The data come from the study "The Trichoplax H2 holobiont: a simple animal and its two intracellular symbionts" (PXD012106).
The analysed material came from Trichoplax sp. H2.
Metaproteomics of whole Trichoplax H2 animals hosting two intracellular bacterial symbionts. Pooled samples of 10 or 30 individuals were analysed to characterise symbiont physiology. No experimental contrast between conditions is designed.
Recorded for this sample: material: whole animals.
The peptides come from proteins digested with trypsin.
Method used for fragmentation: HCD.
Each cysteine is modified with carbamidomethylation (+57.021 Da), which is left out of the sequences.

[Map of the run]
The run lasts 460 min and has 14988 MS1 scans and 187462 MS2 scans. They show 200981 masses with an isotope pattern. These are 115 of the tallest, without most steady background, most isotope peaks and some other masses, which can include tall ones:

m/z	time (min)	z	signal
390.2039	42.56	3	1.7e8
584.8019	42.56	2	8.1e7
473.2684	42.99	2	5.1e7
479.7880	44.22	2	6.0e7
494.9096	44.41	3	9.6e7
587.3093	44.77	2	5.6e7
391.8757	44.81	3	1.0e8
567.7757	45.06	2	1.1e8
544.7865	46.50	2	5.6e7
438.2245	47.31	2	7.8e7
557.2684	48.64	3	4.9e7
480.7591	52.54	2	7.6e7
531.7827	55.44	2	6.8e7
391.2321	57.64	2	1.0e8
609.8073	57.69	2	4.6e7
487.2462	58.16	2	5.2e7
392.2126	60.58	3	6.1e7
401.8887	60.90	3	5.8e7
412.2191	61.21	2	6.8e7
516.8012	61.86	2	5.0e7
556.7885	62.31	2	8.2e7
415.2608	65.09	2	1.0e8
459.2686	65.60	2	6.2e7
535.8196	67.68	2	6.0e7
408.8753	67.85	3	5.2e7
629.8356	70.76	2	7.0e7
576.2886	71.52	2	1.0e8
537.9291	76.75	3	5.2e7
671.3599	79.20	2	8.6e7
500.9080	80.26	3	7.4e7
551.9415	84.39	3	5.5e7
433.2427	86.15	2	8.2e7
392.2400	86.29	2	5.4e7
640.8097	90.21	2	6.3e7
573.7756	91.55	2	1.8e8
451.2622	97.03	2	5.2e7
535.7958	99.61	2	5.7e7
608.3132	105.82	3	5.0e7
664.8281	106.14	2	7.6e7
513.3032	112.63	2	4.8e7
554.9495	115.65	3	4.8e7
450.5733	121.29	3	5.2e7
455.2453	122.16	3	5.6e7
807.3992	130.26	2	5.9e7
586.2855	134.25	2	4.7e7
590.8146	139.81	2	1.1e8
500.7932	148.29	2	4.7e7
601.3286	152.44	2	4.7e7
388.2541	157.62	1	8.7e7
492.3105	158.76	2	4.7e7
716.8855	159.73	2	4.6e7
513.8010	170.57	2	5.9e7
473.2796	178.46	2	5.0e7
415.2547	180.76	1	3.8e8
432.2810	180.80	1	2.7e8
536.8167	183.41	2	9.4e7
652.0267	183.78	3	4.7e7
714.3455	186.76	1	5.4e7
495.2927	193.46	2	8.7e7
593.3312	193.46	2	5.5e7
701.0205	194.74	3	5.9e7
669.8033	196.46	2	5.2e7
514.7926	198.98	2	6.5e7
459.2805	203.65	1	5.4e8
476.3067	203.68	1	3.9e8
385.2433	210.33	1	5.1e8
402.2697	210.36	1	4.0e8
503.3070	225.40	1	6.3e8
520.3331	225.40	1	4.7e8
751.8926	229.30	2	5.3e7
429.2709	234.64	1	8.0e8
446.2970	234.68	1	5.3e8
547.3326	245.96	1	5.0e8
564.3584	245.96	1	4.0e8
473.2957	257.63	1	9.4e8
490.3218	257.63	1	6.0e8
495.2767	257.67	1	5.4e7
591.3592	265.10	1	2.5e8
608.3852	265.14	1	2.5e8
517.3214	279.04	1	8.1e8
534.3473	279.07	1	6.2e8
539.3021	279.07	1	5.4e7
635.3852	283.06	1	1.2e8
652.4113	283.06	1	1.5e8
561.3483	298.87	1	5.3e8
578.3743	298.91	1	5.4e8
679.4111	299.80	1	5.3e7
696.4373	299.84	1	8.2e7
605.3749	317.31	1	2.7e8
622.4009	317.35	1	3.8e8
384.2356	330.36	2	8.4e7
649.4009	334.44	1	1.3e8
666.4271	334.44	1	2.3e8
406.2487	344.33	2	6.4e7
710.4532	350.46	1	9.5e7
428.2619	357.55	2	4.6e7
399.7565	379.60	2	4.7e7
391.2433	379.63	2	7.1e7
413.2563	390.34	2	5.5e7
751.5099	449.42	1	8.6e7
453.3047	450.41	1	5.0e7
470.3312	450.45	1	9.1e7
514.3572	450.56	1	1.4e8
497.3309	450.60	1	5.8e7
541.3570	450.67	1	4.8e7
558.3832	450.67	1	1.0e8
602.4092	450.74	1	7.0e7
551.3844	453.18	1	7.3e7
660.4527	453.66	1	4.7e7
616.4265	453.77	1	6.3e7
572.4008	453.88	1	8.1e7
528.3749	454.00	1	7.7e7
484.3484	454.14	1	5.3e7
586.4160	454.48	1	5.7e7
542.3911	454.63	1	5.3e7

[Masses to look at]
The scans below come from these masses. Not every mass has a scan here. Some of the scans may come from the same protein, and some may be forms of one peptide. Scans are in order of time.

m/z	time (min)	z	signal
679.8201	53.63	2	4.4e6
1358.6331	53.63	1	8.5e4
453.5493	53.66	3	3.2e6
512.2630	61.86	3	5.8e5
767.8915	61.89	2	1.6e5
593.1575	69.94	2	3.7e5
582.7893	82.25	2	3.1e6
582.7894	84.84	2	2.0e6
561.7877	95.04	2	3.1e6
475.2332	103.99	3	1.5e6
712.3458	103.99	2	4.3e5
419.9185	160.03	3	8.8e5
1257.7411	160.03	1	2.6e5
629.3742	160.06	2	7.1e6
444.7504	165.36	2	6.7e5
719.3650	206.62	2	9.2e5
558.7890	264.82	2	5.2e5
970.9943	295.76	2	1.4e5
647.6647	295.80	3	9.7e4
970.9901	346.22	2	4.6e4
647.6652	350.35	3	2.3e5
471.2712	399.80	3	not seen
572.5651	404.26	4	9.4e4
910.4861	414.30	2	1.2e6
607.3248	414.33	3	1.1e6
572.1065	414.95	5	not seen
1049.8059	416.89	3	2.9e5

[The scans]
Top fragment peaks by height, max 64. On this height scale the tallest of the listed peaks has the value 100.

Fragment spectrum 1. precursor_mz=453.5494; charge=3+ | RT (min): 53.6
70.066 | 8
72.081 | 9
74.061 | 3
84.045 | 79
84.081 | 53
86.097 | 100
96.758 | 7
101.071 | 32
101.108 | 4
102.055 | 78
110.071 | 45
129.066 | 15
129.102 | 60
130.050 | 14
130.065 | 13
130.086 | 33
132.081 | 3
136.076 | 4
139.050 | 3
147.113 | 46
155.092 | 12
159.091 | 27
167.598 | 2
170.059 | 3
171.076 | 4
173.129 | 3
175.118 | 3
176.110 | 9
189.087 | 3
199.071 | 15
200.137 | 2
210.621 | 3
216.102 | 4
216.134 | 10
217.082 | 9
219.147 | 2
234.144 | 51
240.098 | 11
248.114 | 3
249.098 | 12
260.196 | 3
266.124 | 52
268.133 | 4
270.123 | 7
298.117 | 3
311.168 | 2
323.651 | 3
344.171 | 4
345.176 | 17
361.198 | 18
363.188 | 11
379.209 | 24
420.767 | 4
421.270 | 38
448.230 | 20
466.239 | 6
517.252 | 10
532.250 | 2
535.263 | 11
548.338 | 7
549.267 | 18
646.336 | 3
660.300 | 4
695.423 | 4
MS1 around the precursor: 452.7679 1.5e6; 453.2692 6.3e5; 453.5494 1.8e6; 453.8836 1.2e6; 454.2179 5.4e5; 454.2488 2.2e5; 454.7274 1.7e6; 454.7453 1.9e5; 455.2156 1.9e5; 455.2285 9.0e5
Assignment: HQLSSEQWESK
Chance of being right: 0.99
From: FERM domain-containing protein (TRIADDRAFT_29123, B3S533, Trichoplax adhaerens)
Annotation:
- 74.061: y1^2
- 84.045: imm E-18
- 84.081: imm K-17
- 86.097: imm L/I
- 101.071: imm Q
- 101.108: imm K
- 102.055: imm E
- 110.071: imm H
- 129.102: y1-18
- 130.086: y1-17
- 147.113: y1
- 159.091: imm W
- 189.087: internal SE-28
- 199.071: internal SE-18
- 216.134: y2-18
- 217.082: internal SE
- 234.144: y2
- 248.114: b2-18
- 249.098: b2-17
- 266.124: b2
- 268.133: b5-18^2
- 345.176: y3-18
- 361.198: b3-18
- 363.188: y3
- 379.209: b3
- 448.230: b4-18
- 466.239: b4
- 535.263: b5-18
- 549.267: y4
- 660.300: y5-17

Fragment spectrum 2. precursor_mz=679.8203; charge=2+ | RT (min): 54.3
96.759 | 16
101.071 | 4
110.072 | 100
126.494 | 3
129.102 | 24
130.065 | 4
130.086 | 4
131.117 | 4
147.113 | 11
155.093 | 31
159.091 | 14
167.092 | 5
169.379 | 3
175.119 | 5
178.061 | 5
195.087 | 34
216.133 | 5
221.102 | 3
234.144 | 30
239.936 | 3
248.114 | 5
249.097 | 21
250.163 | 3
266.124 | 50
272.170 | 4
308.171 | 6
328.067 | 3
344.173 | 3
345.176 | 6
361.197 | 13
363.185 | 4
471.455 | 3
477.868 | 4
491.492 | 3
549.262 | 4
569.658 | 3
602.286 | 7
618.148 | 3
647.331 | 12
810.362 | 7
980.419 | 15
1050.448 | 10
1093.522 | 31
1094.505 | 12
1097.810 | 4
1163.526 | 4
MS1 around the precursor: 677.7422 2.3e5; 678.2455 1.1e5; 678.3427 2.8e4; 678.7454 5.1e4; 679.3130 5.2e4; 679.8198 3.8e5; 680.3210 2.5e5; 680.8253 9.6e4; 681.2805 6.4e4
Same neutral mass as scan 1, in a different charge state. Recurring here: scan 1's b2, y1, y2, y3 and y4.
Assignment: HQLSSEQWESK
Chance of being right: 0.99
From: FERM domain-containing protein (TRIADDRAFT_29123, B3S533, Trichoplax adhaerens)
Annotation:
- 101.071: imm Q
- 110.072: imm H
- 129.102: y1-18
- 130.086: y1-17
- 147.113: y1
- 159.091: imm W
- 216.133: y2-18
- 234.144: y2
- 248.114: b2-18
- 249.097: b2-17
- 266.124: b2
- 345.176: y3-18
- 361.197: b3-18
- 363.185: y3
- 549.262: y4
- 602.286: y10-18^2
- 810.362: b7
- 980.419: y8
- 1093.522: y9

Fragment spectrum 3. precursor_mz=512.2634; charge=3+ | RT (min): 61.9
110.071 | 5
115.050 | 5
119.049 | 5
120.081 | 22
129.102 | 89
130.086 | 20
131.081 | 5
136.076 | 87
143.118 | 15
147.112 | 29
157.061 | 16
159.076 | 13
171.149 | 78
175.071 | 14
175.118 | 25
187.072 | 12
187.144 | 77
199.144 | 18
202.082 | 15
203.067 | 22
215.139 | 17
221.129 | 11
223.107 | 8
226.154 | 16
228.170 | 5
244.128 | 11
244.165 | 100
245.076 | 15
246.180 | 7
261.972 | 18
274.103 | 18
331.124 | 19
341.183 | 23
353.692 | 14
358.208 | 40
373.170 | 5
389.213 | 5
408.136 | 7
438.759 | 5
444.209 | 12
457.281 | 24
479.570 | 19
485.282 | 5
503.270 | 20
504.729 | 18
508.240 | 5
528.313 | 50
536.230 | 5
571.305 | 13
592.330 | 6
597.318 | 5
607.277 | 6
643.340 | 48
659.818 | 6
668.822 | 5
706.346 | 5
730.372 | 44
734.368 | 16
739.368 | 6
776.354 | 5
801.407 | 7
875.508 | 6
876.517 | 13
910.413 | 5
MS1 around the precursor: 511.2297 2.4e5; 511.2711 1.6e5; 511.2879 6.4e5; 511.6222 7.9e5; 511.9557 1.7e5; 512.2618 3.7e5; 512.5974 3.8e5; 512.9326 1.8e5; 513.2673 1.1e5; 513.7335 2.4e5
Assignment: VVKDEYASDAVNPK
Chance of being right: 0.99
From: EF-hand domain-containing protein (TRIADDRAFT_60435, B3S874, Trichoplax adhaerens)
Annotation:
- 129.102: y1-18
- 130.086: y1-17
- 131.081: internal AS-28
- 136.076: imm Y
- 147.112: y1
- 159.076: internal AS
- 171.149: a2
- 175.071: internal SD-28
- 187.072: internal DA
- 199.144: b2
- 203.067: internal SD
- 226.154: y2-18
- 228.170: internal VK
- 244.128: internal KD
- 244.165: y2
- 245.076: internal DE
- 274.103: internal ASD
- 341.183: y3-17
- 358.208: y3
- 373.170: internal KDE
- 408.136: internal DEY
- 457.281: y4
- 528.313: y5
- 536.230: internal KDEY
- 571.305: b5
- 643.340: y6
- 659.818: y12-18^2
- 668.822: y12^2
- 730.372: y7
- 734.368: b6
- 801.407: y8

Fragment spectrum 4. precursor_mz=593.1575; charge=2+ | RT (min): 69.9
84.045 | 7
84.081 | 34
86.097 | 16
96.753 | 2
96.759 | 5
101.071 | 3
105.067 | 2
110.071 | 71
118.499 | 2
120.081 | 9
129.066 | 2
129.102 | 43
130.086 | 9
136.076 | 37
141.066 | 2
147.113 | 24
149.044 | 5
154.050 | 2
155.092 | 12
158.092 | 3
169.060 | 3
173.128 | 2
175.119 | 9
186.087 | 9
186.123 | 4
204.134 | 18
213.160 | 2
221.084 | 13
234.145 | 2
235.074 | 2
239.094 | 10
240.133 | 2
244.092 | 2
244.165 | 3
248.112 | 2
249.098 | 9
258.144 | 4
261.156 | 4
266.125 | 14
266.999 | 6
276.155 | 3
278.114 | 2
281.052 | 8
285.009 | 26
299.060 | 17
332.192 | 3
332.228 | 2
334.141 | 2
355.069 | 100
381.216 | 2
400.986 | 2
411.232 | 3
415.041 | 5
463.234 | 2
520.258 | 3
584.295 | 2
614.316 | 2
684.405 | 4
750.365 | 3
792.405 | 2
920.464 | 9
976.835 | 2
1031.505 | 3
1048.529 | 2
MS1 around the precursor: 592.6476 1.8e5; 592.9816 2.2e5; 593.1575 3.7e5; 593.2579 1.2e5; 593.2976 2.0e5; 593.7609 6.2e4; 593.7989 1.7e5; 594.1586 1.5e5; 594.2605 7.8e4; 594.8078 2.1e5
Assignment: unassigned

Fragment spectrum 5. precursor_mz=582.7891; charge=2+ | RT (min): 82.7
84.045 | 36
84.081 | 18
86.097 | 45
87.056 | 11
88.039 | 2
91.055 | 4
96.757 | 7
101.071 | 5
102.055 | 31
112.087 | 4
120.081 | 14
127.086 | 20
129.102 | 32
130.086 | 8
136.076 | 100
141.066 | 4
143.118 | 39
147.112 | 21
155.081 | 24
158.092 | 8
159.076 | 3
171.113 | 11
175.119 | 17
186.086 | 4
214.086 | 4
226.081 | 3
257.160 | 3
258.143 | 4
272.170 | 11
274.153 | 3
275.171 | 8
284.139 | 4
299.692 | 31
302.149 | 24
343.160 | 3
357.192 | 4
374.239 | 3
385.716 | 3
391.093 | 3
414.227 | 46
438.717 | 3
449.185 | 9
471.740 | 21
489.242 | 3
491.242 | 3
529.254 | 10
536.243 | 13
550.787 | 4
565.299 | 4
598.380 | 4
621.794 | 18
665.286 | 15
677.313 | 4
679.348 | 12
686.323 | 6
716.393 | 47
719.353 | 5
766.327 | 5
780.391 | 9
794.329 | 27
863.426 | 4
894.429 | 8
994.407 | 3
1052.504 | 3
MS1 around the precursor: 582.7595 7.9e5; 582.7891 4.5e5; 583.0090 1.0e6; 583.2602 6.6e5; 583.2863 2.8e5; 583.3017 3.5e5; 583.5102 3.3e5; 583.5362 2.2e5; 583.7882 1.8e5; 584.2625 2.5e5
Assignment: GPFM[+15.9949]PSSAVQK
Chance of being right: 0.99
From: FERM domain-containing protein (TRIADDRAFT_29123, B3S533, Trichoplax adhaerens)
Annotation:
- 84.045: imm Q-17
- 84.081: imm K-17
- 101.071: imm Q
- 120.081: imm F
- 127.086: a2
- 129.102: y1-18
- 130.086: y1-17
- 147.112: y1
- 155.081: b2
- 257.160: y2-18
- 258.143: y2-17
- 274.153: a3
- 275.171: y2
- 284.139: b3-18
- 302.149: b3
- 343.160: internal PSSA
- 374.239: y3
- 449.185: b4
- 550.787: prec-64^2
- 716.393: y7
- 863.426: y8
Probably mixed in: RYTDEEYENADDGGDIGRPR/4 at m/z 582.76, with y1 175.119, y2 272.170, b4 536.243, y5 598.380, b5 665.286, b6 794.329

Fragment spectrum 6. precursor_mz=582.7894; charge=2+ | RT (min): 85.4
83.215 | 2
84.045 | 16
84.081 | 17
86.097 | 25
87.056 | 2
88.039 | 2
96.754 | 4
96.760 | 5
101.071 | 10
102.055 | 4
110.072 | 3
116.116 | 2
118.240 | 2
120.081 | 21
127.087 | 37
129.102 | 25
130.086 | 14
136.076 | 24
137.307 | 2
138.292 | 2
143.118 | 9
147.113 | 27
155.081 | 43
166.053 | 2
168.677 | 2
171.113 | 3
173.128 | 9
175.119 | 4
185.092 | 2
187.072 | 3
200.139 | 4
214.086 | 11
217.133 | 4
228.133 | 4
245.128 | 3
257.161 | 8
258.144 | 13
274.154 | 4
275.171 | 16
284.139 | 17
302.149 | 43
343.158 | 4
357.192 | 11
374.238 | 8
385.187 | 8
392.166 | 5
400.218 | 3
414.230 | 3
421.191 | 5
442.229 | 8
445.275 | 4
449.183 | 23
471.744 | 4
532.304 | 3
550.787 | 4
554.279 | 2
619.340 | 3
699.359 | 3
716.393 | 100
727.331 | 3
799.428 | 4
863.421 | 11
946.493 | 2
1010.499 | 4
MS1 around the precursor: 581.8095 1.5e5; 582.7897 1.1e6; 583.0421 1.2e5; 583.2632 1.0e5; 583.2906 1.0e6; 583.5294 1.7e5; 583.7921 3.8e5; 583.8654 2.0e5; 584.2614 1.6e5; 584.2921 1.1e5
Same precursor as scan 5, but 3 min later. Shared peaks include that scan's b2, b3, b4, y1, y2, y3, y7 and y8.
Assignment: GPFM[+15.9949]PSSAVQK
Chance of being right: 0.99
From: FERM domain-containing protein (TRIADDRAFT_29123, B3S533, Trichoplax adhaerens)
Annotation:
- 84.045: imm Q-17
- 84.081: imm K-17
- 101.071: imm Q
- 120.081: imm F
- 127.087: a2
- 129.102: y1-18
- 130.086: y1-17
- 143.118: internal AV-28
- 147.113: y1
- 155.081: b2
- 171.113: internal AV
- 185.092: internal PS
- 200.139: internal VQ-28
- 217.133: internal PF-28
- 228.133: internal VQ
- 245.128: internal PF
- 257.161: y2-18
- 258.144: y2-17
- 274.154: a3
- 275.171: y2
- 284.139: b3-18
- 302.149: b3
- 343.158: internal PSSA
- 374.238: y3
- 385.187: b4-64
- 392.166: internal PFM[+15.9949]
- 421.191: a4
- 442.229: internal PSSAV
- 445.275: y4
- 449.183: b4
- 532.304: y5
- 550.787: prec-64^2
- 554.279: y10^2
- 619.340: y6
- 699.359: y7-17
- 716.393: y7
- 799.428: y8-64
- 863.421: y8
- 946.493: y9-64
- 1010.499: y9

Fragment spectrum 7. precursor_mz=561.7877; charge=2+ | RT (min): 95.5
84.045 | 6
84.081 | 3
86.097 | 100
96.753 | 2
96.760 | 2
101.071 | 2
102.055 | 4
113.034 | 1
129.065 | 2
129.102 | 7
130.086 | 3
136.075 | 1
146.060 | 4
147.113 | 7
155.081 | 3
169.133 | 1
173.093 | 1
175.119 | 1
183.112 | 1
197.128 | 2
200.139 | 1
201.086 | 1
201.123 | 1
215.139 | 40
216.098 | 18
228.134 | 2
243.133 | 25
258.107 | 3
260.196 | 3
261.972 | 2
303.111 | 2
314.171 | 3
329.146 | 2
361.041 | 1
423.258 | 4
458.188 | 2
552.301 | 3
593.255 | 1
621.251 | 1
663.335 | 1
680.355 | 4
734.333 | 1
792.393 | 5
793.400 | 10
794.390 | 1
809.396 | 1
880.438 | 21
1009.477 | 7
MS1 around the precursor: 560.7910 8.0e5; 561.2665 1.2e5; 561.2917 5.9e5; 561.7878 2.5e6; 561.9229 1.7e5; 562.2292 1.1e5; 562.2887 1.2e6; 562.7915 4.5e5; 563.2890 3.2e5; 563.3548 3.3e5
Assignment: IEAEQEYLK
Chance of being right: 0.99
From: FERM domain-containing protein (TRIADDRAFT_29123, B3S533, Trichoplax adhaerens)
Annotation:
- 84.045: imm E-18
- 84.081: imm K-17
- 86.097: imm L/I
- 101.071: imm Q
- 102.055: imm E
- 129.102: y1-18
- 130.086: y1-17
- 136.075: imm Y
- 147.113: y1
- 173.093: internal EA-28
- 201.086: internal EA
- 215.139: a2
- 243.133: b2
- 258.107: internal EQ
- 260.196: y2
- 314.171: b3
- 329.146: internal AEQ
- 423.258: y3
- 458.188: internal EAEQ
- 552.301: y4
- 663.335: y5-17
- 680.355: y5
- 809.396: y6
- 880.438: y7
- 1009.477: y8

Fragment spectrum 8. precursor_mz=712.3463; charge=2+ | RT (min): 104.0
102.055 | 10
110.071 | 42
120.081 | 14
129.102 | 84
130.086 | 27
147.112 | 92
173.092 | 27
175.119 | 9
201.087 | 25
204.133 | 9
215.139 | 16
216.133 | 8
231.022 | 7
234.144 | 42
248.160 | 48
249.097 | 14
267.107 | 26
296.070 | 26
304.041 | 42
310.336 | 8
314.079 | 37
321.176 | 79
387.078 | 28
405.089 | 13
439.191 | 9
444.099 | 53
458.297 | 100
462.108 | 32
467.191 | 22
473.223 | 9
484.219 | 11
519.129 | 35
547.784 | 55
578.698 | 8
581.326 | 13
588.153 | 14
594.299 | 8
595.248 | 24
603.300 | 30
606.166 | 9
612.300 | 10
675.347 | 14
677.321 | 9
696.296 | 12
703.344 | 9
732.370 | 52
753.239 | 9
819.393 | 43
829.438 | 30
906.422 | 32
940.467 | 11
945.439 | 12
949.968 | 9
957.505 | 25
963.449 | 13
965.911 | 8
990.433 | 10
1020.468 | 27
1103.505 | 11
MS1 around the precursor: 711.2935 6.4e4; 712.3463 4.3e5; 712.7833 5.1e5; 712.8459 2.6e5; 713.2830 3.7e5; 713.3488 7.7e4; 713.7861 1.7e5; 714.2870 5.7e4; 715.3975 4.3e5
Assignment: AEEHQTFFLSSK
Chance of being right: 0.99
From: FERM domain-containing protein (TRIADDRAFT_29123, B3S533, Trichoplax adhaerens)
Annotation:
- 102.055: imm E
- 110.071: imm H
- 120.081: imm F
- 129.102: y1-18
- 130.086: y1-17
- 147.112: y1
- 173.092: a2
- 201.087: b2
- 216.133: y2-18
- 234.144: y2
- 249.097: internal EH-18
- 267.107: internal EH
- 321.176: y3
- 439.191: a4
- 467.191: b4
- 547.784: y9^2
- 581.326: y5
- 595.248: b5
- 603.300: y10-18^2
- 612.300: y10^2
- 696.296: b6
- 703.344: prec-18^2
- 829.438: y7
- 940.467: y8-17
- 957.505: y8
- 990.433: b8
- 1103.505: b9

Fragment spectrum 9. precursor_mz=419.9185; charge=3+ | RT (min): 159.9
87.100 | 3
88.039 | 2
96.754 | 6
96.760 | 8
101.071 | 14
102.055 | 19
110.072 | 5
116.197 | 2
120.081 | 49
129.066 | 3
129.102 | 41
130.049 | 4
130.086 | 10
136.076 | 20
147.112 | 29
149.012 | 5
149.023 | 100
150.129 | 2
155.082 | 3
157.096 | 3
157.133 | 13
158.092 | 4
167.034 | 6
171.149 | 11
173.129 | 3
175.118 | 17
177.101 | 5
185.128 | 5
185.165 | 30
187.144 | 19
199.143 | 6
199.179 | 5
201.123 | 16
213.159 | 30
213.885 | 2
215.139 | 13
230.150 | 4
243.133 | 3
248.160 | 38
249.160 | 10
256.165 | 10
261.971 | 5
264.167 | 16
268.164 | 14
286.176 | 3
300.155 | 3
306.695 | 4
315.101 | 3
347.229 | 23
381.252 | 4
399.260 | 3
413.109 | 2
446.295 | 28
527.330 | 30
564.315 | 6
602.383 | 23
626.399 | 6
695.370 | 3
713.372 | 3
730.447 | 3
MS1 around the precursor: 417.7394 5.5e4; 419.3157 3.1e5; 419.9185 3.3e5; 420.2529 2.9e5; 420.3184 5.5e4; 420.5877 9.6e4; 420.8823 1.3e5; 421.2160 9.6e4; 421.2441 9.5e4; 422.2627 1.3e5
Assignment: IATLEGAGVVVTK
Chance of being right: 0.99
From: Succinate--CoA ligase [ADP/GDP-forming] subunit alpha, mitochondrial (TRIADDRAFT_61514, B3SB73, Trichoplax adhaerens)
Annotation:
- 102.055: imm E
- 129.102: y1-18
- 130.086: y1-17
- 147.112: y1
- 157.133: a2
- 185.128: b2
- 215.139: y4-17^2
- 230.150: y2-18
- 248.160: y2
- 256.165: internal GVV
- 268.164: b3-18
- 286.176: b3
- 300.155: internal LEG
- 347.229: y3
- 381.252: b4-18
- 399.260: b4
- 446.295: y4
- 564.315: y12-17^2
- 602.383: y6
- 695.370: b8-18
- 713.372: b8
- 730.447: y8

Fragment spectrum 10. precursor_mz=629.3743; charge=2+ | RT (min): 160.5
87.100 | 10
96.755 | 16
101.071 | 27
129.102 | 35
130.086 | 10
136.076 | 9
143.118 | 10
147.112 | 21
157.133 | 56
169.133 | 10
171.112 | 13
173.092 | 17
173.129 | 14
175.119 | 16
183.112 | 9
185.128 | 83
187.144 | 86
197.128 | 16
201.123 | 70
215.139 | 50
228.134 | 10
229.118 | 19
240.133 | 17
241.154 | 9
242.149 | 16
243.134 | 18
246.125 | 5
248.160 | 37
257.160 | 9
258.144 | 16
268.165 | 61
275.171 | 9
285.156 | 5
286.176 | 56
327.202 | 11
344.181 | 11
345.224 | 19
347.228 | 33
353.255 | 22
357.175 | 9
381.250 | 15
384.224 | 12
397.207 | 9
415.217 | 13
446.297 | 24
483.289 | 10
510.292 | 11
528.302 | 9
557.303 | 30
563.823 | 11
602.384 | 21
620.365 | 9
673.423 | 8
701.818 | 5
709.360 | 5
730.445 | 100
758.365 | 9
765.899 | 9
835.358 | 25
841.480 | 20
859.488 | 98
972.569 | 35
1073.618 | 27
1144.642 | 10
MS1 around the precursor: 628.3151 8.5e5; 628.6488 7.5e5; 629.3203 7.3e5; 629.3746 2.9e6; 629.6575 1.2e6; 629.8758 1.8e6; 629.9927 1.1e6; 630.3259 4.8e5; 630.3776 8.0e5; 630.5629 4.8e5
Same neutral mass as scan 9, at another charge. Recurring here: scan 9's b2, b3, y1, y2, y3, y4, y6 and y8.
Assignment: IATLEGAGVVVTK
Chance of being right: 0.99
From: Succinate--CoA ligase [ADP/GDP-forming] subunit alpha, mitochondrial (TRIADDRAFT_61514, B3SB73, Trichoplax adhaerens)
Annotation:
- 129.102: y1-18
- 130.086: y1-17
- 147.112: y1
- 157.133: a2
- 173.092: internal AT
- 173.129: internal VT-28
- 183.112: internal VT-18
- 185.128: b2
- 187.144: internal TL-28
- 197.128: internal TL-18
- 201.123: internal VT
- 215.139: internal TL
- 228.134: internal AGV
- 243.134: internal LE
- 248.160: y2
- 268.165: b3-18
- 285.156: internal GAGV
- 286.176: b3
- 327.202: internal AGVV
- 344.181: internal TLE
- 347.228: y3
- 381.250: b4-18
- 415.217: internal ATLE
- 446.297: y4
- 510.292: b5-18
- 528.302: b5
- 563.823: y12-18^2
- 602.384: y6
- 620.365: prec-18^2
- 673.423: y7
- 730.445: y8
- 841.480: y9-18
- 859.488: y9
- 972.569: y10
- 1073.618: y11

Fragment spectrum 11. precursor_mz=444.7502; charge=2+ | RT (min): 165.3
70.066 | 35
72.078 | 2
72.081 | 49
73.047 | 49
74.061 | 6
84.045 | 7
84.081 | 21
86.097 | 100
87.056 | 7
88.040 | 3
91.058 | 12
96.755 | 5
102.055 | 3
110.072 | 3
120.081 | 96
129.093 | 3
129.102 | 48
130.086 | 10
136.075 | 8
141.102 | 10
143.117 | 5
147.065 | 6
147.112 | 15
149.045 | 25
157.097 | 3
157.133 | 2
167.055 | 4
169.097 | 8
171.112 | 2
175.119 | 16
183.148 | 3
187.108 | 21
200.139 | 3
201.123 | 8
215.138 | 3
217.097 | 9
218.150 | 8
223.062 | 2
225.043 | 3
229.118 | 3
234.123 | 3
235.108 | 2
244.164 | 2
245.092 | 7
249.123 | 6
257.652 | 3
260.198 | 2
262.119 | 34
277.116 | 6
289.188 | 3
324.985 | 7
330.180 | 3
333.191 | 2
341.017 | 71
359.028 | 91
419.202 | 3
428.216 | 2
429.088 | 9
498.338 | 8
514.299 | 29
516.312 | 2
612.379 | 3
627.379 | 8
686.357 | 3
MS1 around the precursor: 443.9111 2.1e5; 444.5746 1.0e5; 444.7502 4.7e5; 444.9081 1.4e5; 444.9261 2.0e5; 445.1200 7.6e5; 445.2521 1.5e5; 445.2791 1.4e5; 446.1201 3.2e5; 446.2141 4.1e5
Assignment: FNLPIER
Chance of being right: 0.70
From: EF-hand domain-containing protein (TRIADDRAFT_60435, B3S874, Trichoplax adhaerens), if the peptide is right
Annotation:
- 70.066: imm P
- 84.045: imm E-18
- 86.097: imm L/I
- 87.056: imm N
- 102.055: imm E
- 120.081: imm F
- 175.119: y1
- 234.123: a2
- 245.092: b2-17
- 257.652: y4^2
- 262.119: b2
- 514.299: y4
- 627.379: y5

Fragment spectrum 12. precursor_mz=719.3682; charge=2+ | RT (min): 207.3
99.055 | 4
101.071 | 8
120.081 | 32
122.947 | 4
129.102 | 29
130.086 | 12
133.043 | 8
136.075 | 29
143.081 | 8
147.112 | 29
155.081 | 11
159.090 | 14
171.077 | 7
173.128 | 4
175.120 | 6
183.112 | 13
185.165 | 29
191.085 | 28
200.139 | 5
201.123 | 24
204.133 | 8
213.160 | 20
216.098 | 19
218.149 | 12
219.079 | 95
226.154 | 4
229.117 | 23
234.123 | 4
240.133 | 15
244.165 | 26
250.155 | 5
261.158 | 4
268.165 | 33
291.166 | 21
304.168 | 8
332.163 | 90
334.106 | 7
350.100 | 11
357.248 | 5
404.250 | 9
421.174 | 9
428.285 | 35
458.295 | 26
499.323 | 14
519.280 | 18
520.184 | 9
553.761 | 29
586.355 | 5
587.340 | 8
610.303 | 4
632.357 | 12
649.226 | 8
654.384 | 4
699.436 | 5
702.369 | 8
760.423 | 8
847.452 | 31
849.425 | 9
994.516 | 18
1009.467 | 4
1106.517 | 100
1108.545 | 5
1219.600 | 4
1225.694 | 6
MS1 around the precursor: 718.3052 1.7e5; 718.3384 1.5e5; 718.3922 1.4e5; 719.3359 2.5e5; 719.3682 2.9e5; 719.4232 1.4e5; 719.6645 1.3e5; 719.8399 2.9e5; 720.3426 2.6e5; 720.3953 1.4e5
Assignment: LDTNFSQIDLSGK
Chance of being right: 0.99
From: PB1 domain-containing protein (TRIADDRAFT_25159, B3RYG5, Trichoplax adhaerens)
Annotation:
- 101.071: imm Q
- 120.081: imm F
- 129.102: y1-18
- 130.086: y1-17
- 147.112: y1
- 201.123: a2
- 204.133: y2
- 229.117: b2
- 291.166: y3
- 404.250: y4
- 519.280: y5
- 632.357: y6
- 760.423: y7
- 847.452: y8
- 994.516: y9
- 1108.545: y10

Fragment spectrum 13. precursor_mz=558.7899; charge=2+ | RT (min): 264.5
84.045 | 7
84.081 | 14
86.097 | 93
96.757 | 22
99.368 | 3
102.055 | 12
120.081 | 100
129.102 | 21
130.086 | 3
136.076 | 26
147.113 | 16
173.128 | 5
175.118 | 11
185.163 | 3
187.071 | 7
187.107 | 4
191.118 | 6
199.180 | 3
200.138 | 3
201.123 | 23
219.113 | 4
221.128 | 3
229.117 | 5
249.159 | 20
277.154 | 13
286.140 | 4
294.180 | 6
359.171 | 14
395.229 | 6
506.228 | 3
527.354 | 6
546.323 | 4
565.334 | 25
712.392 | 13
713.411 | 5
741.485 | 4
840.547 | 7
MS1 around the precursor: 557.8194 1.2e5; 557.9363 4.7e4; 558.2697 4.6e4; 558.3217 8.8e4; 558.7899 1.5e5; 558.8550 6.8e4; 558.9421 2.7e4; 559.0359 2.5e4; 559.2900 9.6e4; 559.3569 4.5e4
Assignment: EGAFFGLTFK
Chance of being right: 0.99
From: FERM domain-containing protein (TRIADDRAFT_29123, B3S533, Trichoplax adhaerens)
Annotation:
- 84.045: imm E-18
- 84.081: imm K-17
- 86.097: imm L/I
- 102.055: a1
- 120.081: imm F
- 129.102: y1-18
- 130.086: y1-17
- 147.113: y1
- 187.071: b2
- 191.118: internal AF-28
- 219.113: internal AF
- 277.154: y2-17
- 294.180: y2
- 395.229: y3
- 565.334: y5

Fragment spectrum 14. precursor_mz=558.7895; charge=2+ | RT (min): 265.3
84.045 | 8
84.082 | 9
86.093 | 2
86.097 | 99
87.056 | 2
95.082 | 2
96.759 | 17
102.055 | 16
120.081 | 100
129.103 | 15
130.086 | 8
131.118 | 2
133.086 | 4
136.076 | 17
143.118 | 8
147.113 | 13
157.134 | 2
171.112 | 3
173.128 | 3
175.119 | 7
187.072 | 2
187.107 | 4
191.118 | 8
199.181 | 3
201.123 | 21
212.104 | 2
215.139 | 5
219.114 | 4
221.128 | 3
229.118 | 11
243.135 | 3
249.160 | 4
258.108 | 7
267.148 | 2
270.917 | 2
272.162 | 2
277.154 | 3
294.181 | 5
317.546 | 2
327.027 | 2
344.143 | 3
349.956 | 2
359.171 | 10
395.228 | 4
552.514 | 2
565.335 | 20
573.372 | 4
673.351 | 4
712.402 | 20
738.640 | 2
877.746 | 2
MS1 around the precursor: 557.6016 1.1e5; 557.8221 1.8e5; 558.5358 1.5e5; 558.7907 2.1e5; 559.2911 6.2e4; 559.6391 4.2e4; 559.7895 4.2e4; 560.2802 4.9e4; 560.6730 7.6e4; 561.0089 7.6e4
The same precursor as scan 13. Recurring here: scan 13's b2, y1, y2, y3 and y5.
Assignment: EGAFFGLTFK
Chance of being right: 0.99
From: FERM domain-containing protein (TRIADDRAFT_29123, B3S533, Trichoplax adhaerens)
Annotation:
- 84.045: imm E-18
- 84.082: imm K-17
- 86.097: imm L/I
- 102.055: a1
- 120.081: imm F
- 129.103: y1-18
- 130.086: y1-17
- 143.118: internal GL-28
- 147.113: y1
- 171.112: internal GL
- 187.072: b2
- 191.118: internal AF-28
- 215.139: internal LT
- 219.114: internal AF
- 258.108: b3
- 272.162: internal GLT
- 277.154: y2-17
- 294.181: y2
- 395.228: y3
- 565.335: y5
- 712.402: y6

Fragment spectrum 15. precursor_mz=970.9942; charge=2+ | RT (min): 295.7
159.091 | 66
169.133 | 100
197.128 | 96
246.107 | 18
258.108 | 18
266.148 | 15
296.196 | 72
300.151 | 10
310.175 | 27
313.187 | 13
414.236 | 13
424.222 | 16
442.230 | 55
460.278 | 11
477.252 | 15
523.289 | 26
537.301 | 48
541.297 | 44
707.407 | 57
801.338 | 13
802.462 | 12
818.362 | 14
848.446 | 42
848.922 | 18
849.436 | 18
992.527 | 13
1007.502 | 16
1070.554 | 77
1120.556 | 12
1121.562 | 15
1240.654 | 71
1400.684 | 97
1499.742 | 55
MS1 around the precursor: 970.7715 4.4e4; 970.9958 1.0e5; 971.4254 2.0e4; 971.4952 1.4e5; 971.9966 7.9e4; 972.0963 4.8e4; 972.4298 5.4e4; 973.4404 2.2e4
Assignment: TGSPVVCGITFDGLNIYK
Chance of being right: 0.90
From: FERM domain-containing protein (TRIADDRAFT_29123, B3S533, Trichoplax adhaerens)
Annotation:
- 169.133: internal PV-28
- 197.128: internal PV
- 246.107: b3
- 296.196: internal PVV
- 310.175: y2
- 414.236: a5
- 424.222: b5-18
- 442.230: b5
- 523.289: b6-18
- 537.301: y4
- 541.297: b6
- 707.407: y6
- 848.446: y15^2
- 1070.554: y9
- 1240.654: y11
- 1400.684: y12
- 1499.742: y13

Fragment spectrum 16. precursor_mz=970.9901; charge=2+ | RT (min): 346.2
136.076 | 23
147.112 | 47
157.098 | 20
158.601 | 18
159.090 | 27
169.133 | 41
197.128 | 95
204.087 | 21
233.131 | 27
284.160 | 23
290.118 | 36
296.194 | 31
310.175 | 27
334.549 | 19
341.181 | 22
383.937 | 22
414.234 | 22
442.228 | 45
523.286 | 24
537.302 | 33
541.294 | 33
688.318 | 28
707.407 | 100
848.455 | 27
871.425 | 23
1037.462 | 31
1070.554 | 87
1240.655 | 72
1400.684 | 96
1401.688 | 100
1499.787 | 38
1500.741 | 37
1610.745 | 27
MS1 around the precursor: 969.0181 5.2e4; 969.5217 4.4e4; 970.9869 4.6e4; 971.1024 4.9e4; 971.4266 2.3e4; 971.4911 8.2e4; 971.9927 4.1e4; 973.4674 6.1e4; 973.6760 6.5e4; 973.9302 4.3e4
The same precursor as scan 15, but 50 min later. Recurring here: scan 15's b5, b6, y2, y4, y6, y9, y11 and y12.
Assignment: TGSPVVCGITFDGLNIYK
Chance of being right: 0.99
From: FERM domain-containing protein (TRIADDRAFT_29123, B3S533, Trichoplax adhaerens)
Annotation:
- 136.076: imm Y
- 147.112: y1
- 169.133: internal PV-28
- 197.128: internal PV
- 284.160: internal SPV
- 296.194: internal PVV
- 310.175: y2
- 341.181: internal GSPV
- 414.234: a5
- 442.228: b5
- 523.286: b6-18
- 537.302: y4
- 541.294: b6
- 707.407: y6
- 871.425: b9
- 1070.554: y9
- 1240.655: y11
- 1400.684: y12
- 1401.688: y12 iso1

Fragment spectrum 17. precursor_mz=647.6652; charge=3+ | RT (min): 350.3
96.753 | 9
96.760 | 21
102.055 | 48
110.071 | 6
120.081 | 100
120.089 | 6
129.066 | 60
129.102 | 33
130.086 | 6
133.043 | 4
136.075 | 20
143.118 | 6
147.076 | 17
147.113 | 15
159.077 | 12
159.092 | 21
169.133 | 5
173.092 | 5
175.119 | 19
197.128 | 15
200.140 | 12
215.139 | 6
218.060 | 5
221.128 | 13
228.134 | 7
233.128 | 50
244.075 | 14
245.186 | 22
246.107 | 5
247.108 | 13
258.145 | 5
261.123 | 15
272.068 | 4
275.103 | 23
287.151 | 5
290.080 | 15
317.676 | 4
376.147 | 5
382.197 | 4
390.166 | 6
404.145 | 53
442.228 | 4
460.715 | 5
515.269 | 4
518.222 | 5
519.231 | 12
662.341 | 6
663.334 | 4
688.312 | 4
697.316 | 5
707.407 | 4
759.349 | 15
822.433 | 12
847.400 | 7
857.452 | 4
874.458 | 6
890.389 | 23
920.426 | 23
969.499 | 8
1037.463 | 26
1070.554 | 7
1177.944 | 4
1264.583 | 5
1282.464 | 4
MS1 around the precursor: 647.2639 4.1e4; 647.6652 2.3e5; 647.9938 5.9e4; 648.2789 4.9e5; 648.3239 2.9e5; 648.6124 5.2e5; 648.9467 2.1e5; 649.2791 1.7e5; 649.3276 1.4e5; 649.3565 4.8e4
Same neutral mass as scan 15, in a different charge state, but 55 min later. Recurring here: that scan's b3, b5, y6 and y9.
Assignment: TGSPVVCGITFDGLNIYK
Chance of being right: 0.90
From: FERM domain-containing protein (TRIADDRAFT_29123, B3S533, Trichoplax adhaerens)
Annotation:
- 120.081: imm F
- 129.102: y1-18
- 130.086: y1-17
- 133.043: imm C(cam)
- 136.075: imm Y
- 147.076: y2-17^2
- 147.113: y1
- 159.077: b2
- 246.107: b3
- 442.228: b5
- 707.407: y6
- 822.433: y7
- 969.499: y8
- 1070.554: y9
Probably mixed in: ECPYEAGVFMANHFDR/3 at m/z 648.28, with y1 175.119, b2 290.080, y5 688.312, y6 759.349, y7 890.389, y8 1037.463, y11 1264.583

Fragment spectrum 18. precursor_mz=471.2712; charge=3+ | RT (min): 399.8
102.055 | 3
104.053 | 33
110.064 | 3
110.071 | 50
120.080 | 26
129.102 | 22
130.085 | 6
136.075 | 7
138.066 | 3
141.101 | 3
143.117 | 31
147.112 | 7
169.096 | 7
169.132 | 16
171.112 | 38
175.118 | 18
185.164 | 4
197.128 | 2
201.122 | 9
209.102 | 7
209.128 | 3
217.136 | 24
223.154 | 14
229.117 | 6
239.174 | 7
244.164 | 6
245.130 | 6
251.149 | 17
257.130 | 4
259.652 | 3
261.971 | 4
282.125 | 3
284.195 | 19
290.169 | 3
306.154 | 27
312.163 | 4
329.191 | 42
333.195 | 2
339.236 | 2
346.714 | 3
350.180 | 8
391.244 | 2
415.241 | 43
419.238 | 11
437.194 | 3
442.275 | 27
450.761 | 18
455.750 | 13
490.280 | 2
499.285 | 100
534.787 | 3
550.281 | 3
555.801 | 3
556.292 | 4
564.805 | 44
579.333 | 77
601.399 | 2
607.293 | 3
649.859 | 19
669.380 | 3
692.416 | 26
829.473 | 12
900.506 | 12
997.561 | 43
Assignment: IGIMPAHIHLPGR
Chance of being right: 0.99
From: Succinate--CoA ligase [ADP/GDP-forming] subunit alpha, mitochondrial (TRIADDRAFT_61514, B3SB73, Trichoplax adhaerens)
Annotation:
- 104.053: imm M
- 110.071: imm H
- 141.101: internal PA-28
- 143.117: a2
- 169.096: internal PA
- 171.112: b2
- 175.118: y1
- 209.102: internal AH
- 217.136: internal IM-28
- 223.154: internal HI-28
- 245.130: internal IM
- 251.149: internal HI
- 284.195: b3
- 290.169: y5^2
- 306.154: internal PAH
- 312.163: y3-17
- 329.191: y3
- 346.714: y6^2
- 419.238: internal PAHI
- 437.194: internal MPAH
- 442.275: y4
- 450.761: y8^2
- 499.285: y9^2
- 556.292: y10-17^2
- 564.805: y10^2
- 579.333: y5
- 649.859: y12^2
- 669.380: internal PAHIHL
- 692.416: y6
- 829.473: y7
- 900.506: y8
- 997.561: y9

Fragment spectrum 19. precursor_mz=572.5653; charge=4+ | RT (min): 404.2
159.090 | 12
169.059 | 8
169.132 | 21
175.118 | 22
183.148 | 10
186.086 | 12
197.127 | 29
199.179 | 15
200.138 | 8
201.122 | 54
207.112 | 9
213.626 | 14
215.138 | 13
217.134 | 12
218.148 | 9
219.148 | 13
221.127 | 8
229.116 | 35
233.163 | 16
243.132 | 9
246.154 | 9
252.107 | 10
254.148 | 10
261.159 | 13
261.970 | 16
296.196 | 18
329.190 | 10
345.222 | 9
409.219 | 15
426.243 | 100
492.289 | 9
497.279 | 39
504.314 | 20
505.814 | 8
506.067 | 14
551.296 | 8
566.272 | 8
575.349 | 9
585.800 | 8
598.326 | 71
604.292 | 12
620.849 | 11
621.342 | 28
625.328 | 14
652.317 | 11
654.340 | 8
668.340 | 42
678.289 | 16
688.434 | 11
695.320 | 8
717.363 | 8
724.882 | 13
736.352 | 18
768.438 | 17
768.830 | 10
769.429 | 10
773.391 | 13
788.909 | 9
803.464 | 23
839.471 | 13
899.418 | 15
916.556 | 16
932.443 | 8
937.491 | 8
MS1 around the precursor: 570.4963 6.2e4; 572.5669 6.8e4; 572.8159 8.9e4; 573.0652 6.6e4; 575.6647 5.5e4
Assignment: HNSGPNAKPVVSFIAGITAPPGR
Chance of being right: 0.99
From: Succinate--CoA ligase [ADP/GDP-forming] subunit alpha, mitochondrial (TRIADDRAFT_61514, B3SB73, Trichoplax adhaerens)
Annotation:
- 169.132: internal PV-28
- 175.118: y1
- 186.086: internal NA
- 197.127: internal PV
- 200.138: internal AK
- 213.626: y4^2
- 215.138: internal IT
- 233.163: internal FI-28
- 252.107: b2
- 261.159: internal FI
- 296.196: internal PVV
- 329.190: y3
- 409.219: y4-17
- 426.243: y4
- 497.279: y5
- 551.296: b11^2
- 585.800: b12-18^2
- 598.326: y6
- 668.340: b13^2
- 678.289: b7
- 724.882: b14^2
- 768.438: y8
- 788.909: b16^2
- 839.471: y9

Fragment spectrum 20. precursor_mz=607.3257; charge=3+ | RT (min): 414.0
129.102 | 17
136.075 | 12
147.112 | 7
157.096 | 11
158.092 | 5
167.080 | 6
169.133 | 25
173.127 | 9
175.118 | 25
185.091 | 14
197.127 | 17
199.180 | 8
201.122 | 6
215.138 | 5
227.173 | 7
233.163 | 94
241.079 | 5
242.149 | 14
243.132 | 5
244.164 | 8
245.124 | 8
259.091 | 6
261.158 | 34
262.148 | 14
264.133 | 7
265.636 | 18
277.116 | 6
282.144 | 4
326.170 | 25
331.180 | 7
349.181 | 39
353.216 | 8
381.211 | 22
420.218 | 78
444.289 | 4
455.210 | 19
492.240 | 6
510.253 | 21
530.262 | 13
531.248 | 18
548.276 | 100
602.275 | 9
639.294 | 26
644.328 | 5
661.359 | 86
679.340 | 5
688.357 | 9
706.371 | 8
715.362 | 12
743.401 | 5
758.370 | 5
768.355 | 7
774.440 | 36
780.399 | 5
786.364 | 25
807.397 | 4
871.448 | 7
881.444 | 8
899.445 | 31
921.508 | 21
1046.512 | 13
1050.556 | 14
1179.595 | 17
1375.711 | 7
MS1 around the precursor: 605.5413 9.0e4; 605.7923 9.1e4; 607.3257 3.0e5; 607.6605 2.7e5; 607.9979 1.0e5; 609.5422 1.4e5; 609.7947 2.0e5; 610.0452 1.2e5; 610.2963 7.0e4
Assignment: IFPSPVEEFLLQASSR
Chance of being right: 0.99
From: FERM domain-containing protein (TRIADDRAFT_29123, B3S533, Trichoplax adhaerens)
Annotation:
- 157.096: internal PS-28
- 158.092: y1-17
- 167.080: internal PS-18
- 169.133: internal PV-28
- 175.118: y1
- 185.091: internal PS
- 197.127: internal PV
- 199.180: internal LL-28
- 227.173: internal LL
- 233.163: a2
- 241.079: internal EE-18
- 242.149: internal LQ
- 245.124: y2-17
- 259.091: internal EE
- 261.158: b2
- 262.148: y2
- 264.133: internal PSP-18
- 265.636: y5-18^2
- 277.116: internal EF
- 282.144: internal PSP
- 326.170: internal PVE
- 331.180: y6^2
- 349.181: y3
- 381.211: internal PSPV
- 420.218: y4
- 455.210: internal PVEE
- 510.253: internal PSPVE
- 530.262: y5-18
- 531.248: y5-17
- 548.276: y5
- 602.275: internal PVEEF
- 639.294: internal PSPVEE
- 644.328: y6-17
- 661.359: y6
- 688.357: y12^2
- 715.362: internal PVEEFL
- 774.440: y7
- 780.399: y14^2
- 871.448: a8
- 881.444: b8-18
- 899.445: b8
- 921.508: y8
- 1046.512: b9
- 1050.556: y9
- 1179.595: y10
- 1375.711: y12

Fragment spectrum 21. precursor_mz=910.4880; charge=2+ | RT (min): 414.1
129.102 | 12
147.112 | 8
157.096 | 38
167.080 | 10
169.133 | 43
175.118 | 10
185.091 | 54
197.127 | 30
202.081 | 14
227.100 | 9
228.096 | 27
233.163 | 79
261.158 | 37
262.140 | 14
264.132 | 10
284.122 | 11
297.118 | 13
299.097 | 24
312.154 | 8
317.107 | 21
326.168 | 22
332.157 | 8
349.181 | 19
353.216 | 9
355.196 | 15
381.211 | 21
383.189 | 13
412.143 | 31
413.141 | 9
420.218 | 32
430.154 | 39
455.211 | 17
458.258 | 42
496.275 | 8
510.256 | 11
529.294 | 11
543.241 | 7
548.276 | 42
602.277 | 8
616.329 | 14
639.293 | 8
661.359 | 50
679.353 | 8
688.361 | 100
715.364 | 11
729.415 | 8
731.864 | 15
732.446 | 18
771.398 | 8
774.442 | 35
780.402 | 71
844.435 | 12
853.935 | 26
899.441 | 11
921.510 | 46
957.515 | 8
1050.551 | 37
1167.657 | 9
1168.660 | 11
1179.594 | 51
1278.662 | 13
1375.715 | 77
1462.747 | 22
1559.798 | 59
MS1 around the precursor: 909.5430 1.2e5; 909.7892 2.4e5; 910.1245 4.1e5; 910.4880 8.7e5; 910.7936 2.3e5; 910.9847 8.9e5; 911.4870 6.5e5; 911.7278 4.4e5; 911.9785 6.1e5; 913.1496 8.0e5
The same neutral mass as scan 20, at another charge and at about the same time. Shared peaks include that scan's y6, y7, y8, y9, y10, y12, y12^2 and y14^2.
Assignment: IFPSPVEEFLLQASSR
Chance of being right: 0.90
From: FERM domain-containing protein (TRIADDRAFT_29123, B3S533, Trichoplax adhaerens)
Annotation:
- 157.096: internal PS-28
- 167.080: internal PS-18
- 169.133: internal PV-28
- 175.118: y1
- 185.091: internal PS
- 197.127: internal PV
- 233.163: a2
- 261.158: b2
- 326.168: internal PVE
- 332.157: y3-17
- 349.181: y3
- 381.211: internal PSPV
- 420.218: y4
- 455.211: internal PVEE
- 510.256: internal PSPVE
- 548.276: y5
- 602.277: internal PVEEF
- 639.293: internal PSPVEE
- 661.359: y6
- 679.353: y12-18^2
- 688.361: y12^2
- 715.364: internal PVEEFL
- 771.398: y14-18^2
- 774.442: y7
- 780.402: y14^2
- 853.935: y15^2
- 899.441: b8
- 921.510: y8
- 1050.551: y9
- 1179.594: y10
- 1278.662: y11
- 1375.715: y12
- 1462.747: y13
- 1559.798: y14

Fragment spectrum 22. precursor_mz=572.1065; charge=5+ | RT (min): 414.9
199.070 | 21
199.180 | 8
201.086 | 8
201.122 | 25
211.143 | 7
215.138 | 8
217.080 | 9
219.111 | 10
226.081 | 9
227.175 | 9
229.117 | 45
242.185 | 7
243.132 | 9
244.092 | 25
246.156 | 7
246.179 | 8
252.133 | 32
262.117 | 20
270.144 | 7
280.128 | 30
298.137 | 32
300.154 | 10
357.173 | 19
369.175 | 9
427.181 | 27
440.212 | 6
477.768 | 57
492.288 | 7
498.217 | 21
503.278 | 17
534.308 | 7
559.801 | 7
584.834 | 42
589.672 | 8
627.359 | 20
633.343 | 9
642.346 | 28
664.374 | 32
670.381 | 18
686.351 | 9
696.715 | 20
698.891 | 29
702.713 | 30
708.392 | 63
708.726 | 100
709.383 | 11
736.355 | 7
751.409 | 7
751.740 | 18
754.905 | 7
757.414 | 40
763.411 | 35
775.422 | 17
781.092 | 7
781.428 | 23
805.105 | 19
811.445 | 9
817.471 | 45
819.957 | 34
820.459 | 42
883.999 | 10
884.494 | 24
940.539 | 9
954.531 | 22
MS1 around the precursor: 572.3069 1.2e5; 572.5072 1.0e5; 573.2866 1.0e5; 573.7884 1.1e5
Assignment: no confident match

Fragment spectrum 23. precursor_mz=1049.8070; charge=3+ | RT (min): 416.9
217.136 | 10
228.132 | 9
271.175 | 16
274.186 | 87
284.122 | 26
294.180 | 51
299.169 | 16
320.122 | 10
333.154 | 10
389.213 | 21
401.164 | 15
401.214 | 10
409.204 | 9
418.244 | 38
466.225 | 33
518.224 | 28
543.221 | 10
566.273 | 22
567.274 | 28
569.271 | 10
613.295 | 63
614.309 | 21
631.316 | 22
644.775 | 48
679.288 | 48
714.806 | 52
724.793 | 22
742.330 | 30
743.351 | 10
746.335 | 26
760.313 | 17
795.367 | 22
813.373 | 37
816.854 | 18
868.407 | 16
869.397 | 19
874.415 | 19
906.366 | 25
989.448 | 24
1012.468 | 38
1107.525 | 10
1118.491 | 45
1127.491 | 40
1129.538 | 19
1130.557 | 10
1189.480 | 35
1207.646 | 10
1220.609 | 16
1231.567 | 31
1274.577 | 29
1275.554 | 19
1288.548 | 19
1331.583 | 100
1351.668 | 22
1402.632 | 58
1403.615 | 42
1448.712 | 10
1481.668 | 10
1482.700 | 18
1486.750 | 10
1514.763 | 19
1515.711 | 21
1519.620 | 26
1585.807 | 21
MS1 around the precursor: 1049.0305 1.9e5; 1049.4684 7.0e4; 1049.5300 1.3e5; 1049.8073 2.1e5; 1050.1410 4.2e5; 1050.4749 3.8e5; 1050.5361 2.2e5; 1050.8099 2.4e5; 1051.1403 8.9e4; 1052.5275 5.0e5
Assignment: IMSGELDCPADVCALLAGFDAQAEFGDFK
Chance of being right: 0.99
From: FERM domain-containing protein (TRIADDRAFT_29123, B3S533, Trichoplax adhaerens)
Annotation:
- 217.136: a2
- 284.122: internal PAD
- 294.180: y2
- 320.122: internal GFD
- 389.213: internal LAGF
- 409.204: y3
- 466.225: y4
- 518.224: b5
- 543.221: internal PADVC
- 613.295: y5
- 631.316: b6
- 742.330: y6
- 746.335: b7
- 795.367: y7-18
- 813.373: y7
- 906.366: b8
- 1012.468: y9
- 1127.491: y10
- 1189.480: b11
- 1274.577: y11
- 1288.548: b12
- 1331.583: y12
- 1402.632: y13
- 1515.711: y14
- 1519.620: b14

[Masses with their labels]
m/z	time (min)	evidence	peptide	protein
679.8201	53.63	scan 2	HQLSSEQWESK	FERM domain-containing protein (B3S533)
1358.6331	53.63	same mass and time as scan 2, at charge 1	HQLSSEQWESK	FERM domain-containing protein (B3S533)
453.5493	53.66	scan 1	HQLSSEQWESK	FERM domain-containing protein (B3S533)
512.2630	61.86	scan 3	VVKDEYASDAVNPK	EF-hand domain-containing protein (B3S874)
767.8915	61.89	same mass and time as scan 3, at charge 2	VVKDEYASDAVNPK	EF-hand domain-containing protein (B3S874)
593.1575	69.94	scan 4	not assigned	-
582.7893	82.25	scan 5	GPFM[+15.9949]PSSAVQK	FERM domain-containing protein (B3S533)
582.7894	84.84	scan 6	GPFM[+15.9949]PSSAVQK	FERM domain-containing protein (B3S533)
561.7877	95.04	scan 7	IEAEQEYLK	FERM domain-containing protein (B3S533)
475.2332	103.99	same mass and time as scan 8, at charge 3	AEEHQTFFLSSK	FERM domain-containing protein (B3S533)
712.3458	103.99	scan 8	AEEHQTFFLSSK	FERM domain-containing protein (B3S533)
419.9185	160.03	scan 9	IATLEGAGVVVTK	Succinate--CoA ligase [ADP/GDP-forming] subunit alpha, mitochondrial (B3SB73)
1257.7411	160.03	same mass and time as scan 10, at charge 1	IATLEGAGVVVTK	Succinate--CoA ligase [ADP/GDP-forming] subunit alpha, mitochondrial (B3SB73)
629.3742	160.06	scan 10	IATLEGAGVVVTK	Succinate--CoA ligase [ADP/GDP-forming] subunit alpha, mitochondrial (B3SB73)
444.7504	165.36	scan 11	FNLPIER (uncertain)	EF-hand domain-containing protein (B3S874), if the peptide is right
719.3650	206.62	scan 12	LDTNFSQIDLSGK	PB1 domain-containing protein (B3RYG5)
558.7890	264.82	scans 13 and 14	EGAFFGLTFK	FERM domain-containing protein (B3S533)
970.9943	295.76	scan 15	TGSPVVCGITFDGLNIYK	FERM domain-containing protein (B3S533)
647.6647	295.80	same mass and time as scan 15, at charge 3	TGSPVVCGITFDGLNIYK	FERM domain-containing protein (B3S533)
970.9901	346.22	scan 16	TGSPVVCGITFDGLNIYK	FERM domain-containing protein (B3S533)
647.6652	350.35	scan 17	TGSPVVCGITFDGLNIYK	FERM domain-containing protein (B3S533)
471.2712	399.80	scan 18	IGIMPAHIHLPGR	Succinate--CoA ligase [ADP/GDP-forming] subunit alpha, mitochondrial (B3SB73)
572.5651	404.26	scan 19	HNSGPNAKPVVSFIAGITAPPGR	Succinate--CoA ligase [ADP/GDP-forming] subunit alpha, mitochondrial (B3SB73)
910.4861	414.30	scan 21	IFPSPVEEFLLQASSR	FERM domain-containing protein (B3S533)
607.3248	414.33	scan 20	IFPSPVEEFLLQASSR	FERM domain-containing protein (B3S533)
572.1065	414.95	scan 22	not assigned	-
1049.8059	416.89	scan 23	IMSGELDCPADVCALLAGFDAQAEFGDFK	FERM domain-containing protein (B3S533)

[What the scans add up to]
- Scans 1, 2, 5, 6, 7, 8, 13, 14, 15, 16, 17, 20, 21 and 23: 8 peptides of FERM domain-containing protein (TRIADDRAFT_29123, B3S533, Trichoplax adhaerens). These scans cover residues 19-28, 62-77, 88-150, 164-172 and 191-208 of its 235 residues.
- Scans 9, 10, 18 and 19: 3 peptides of Succinate--CoA ligase [ADP/GDP-forming] subunit alpha, mitochondrial (TRIADDRAFT_61514, B3SB73, Trichoplax adhaerens). These scans cover residues 164-176, 254-276 and 296-308 of its 327 residues.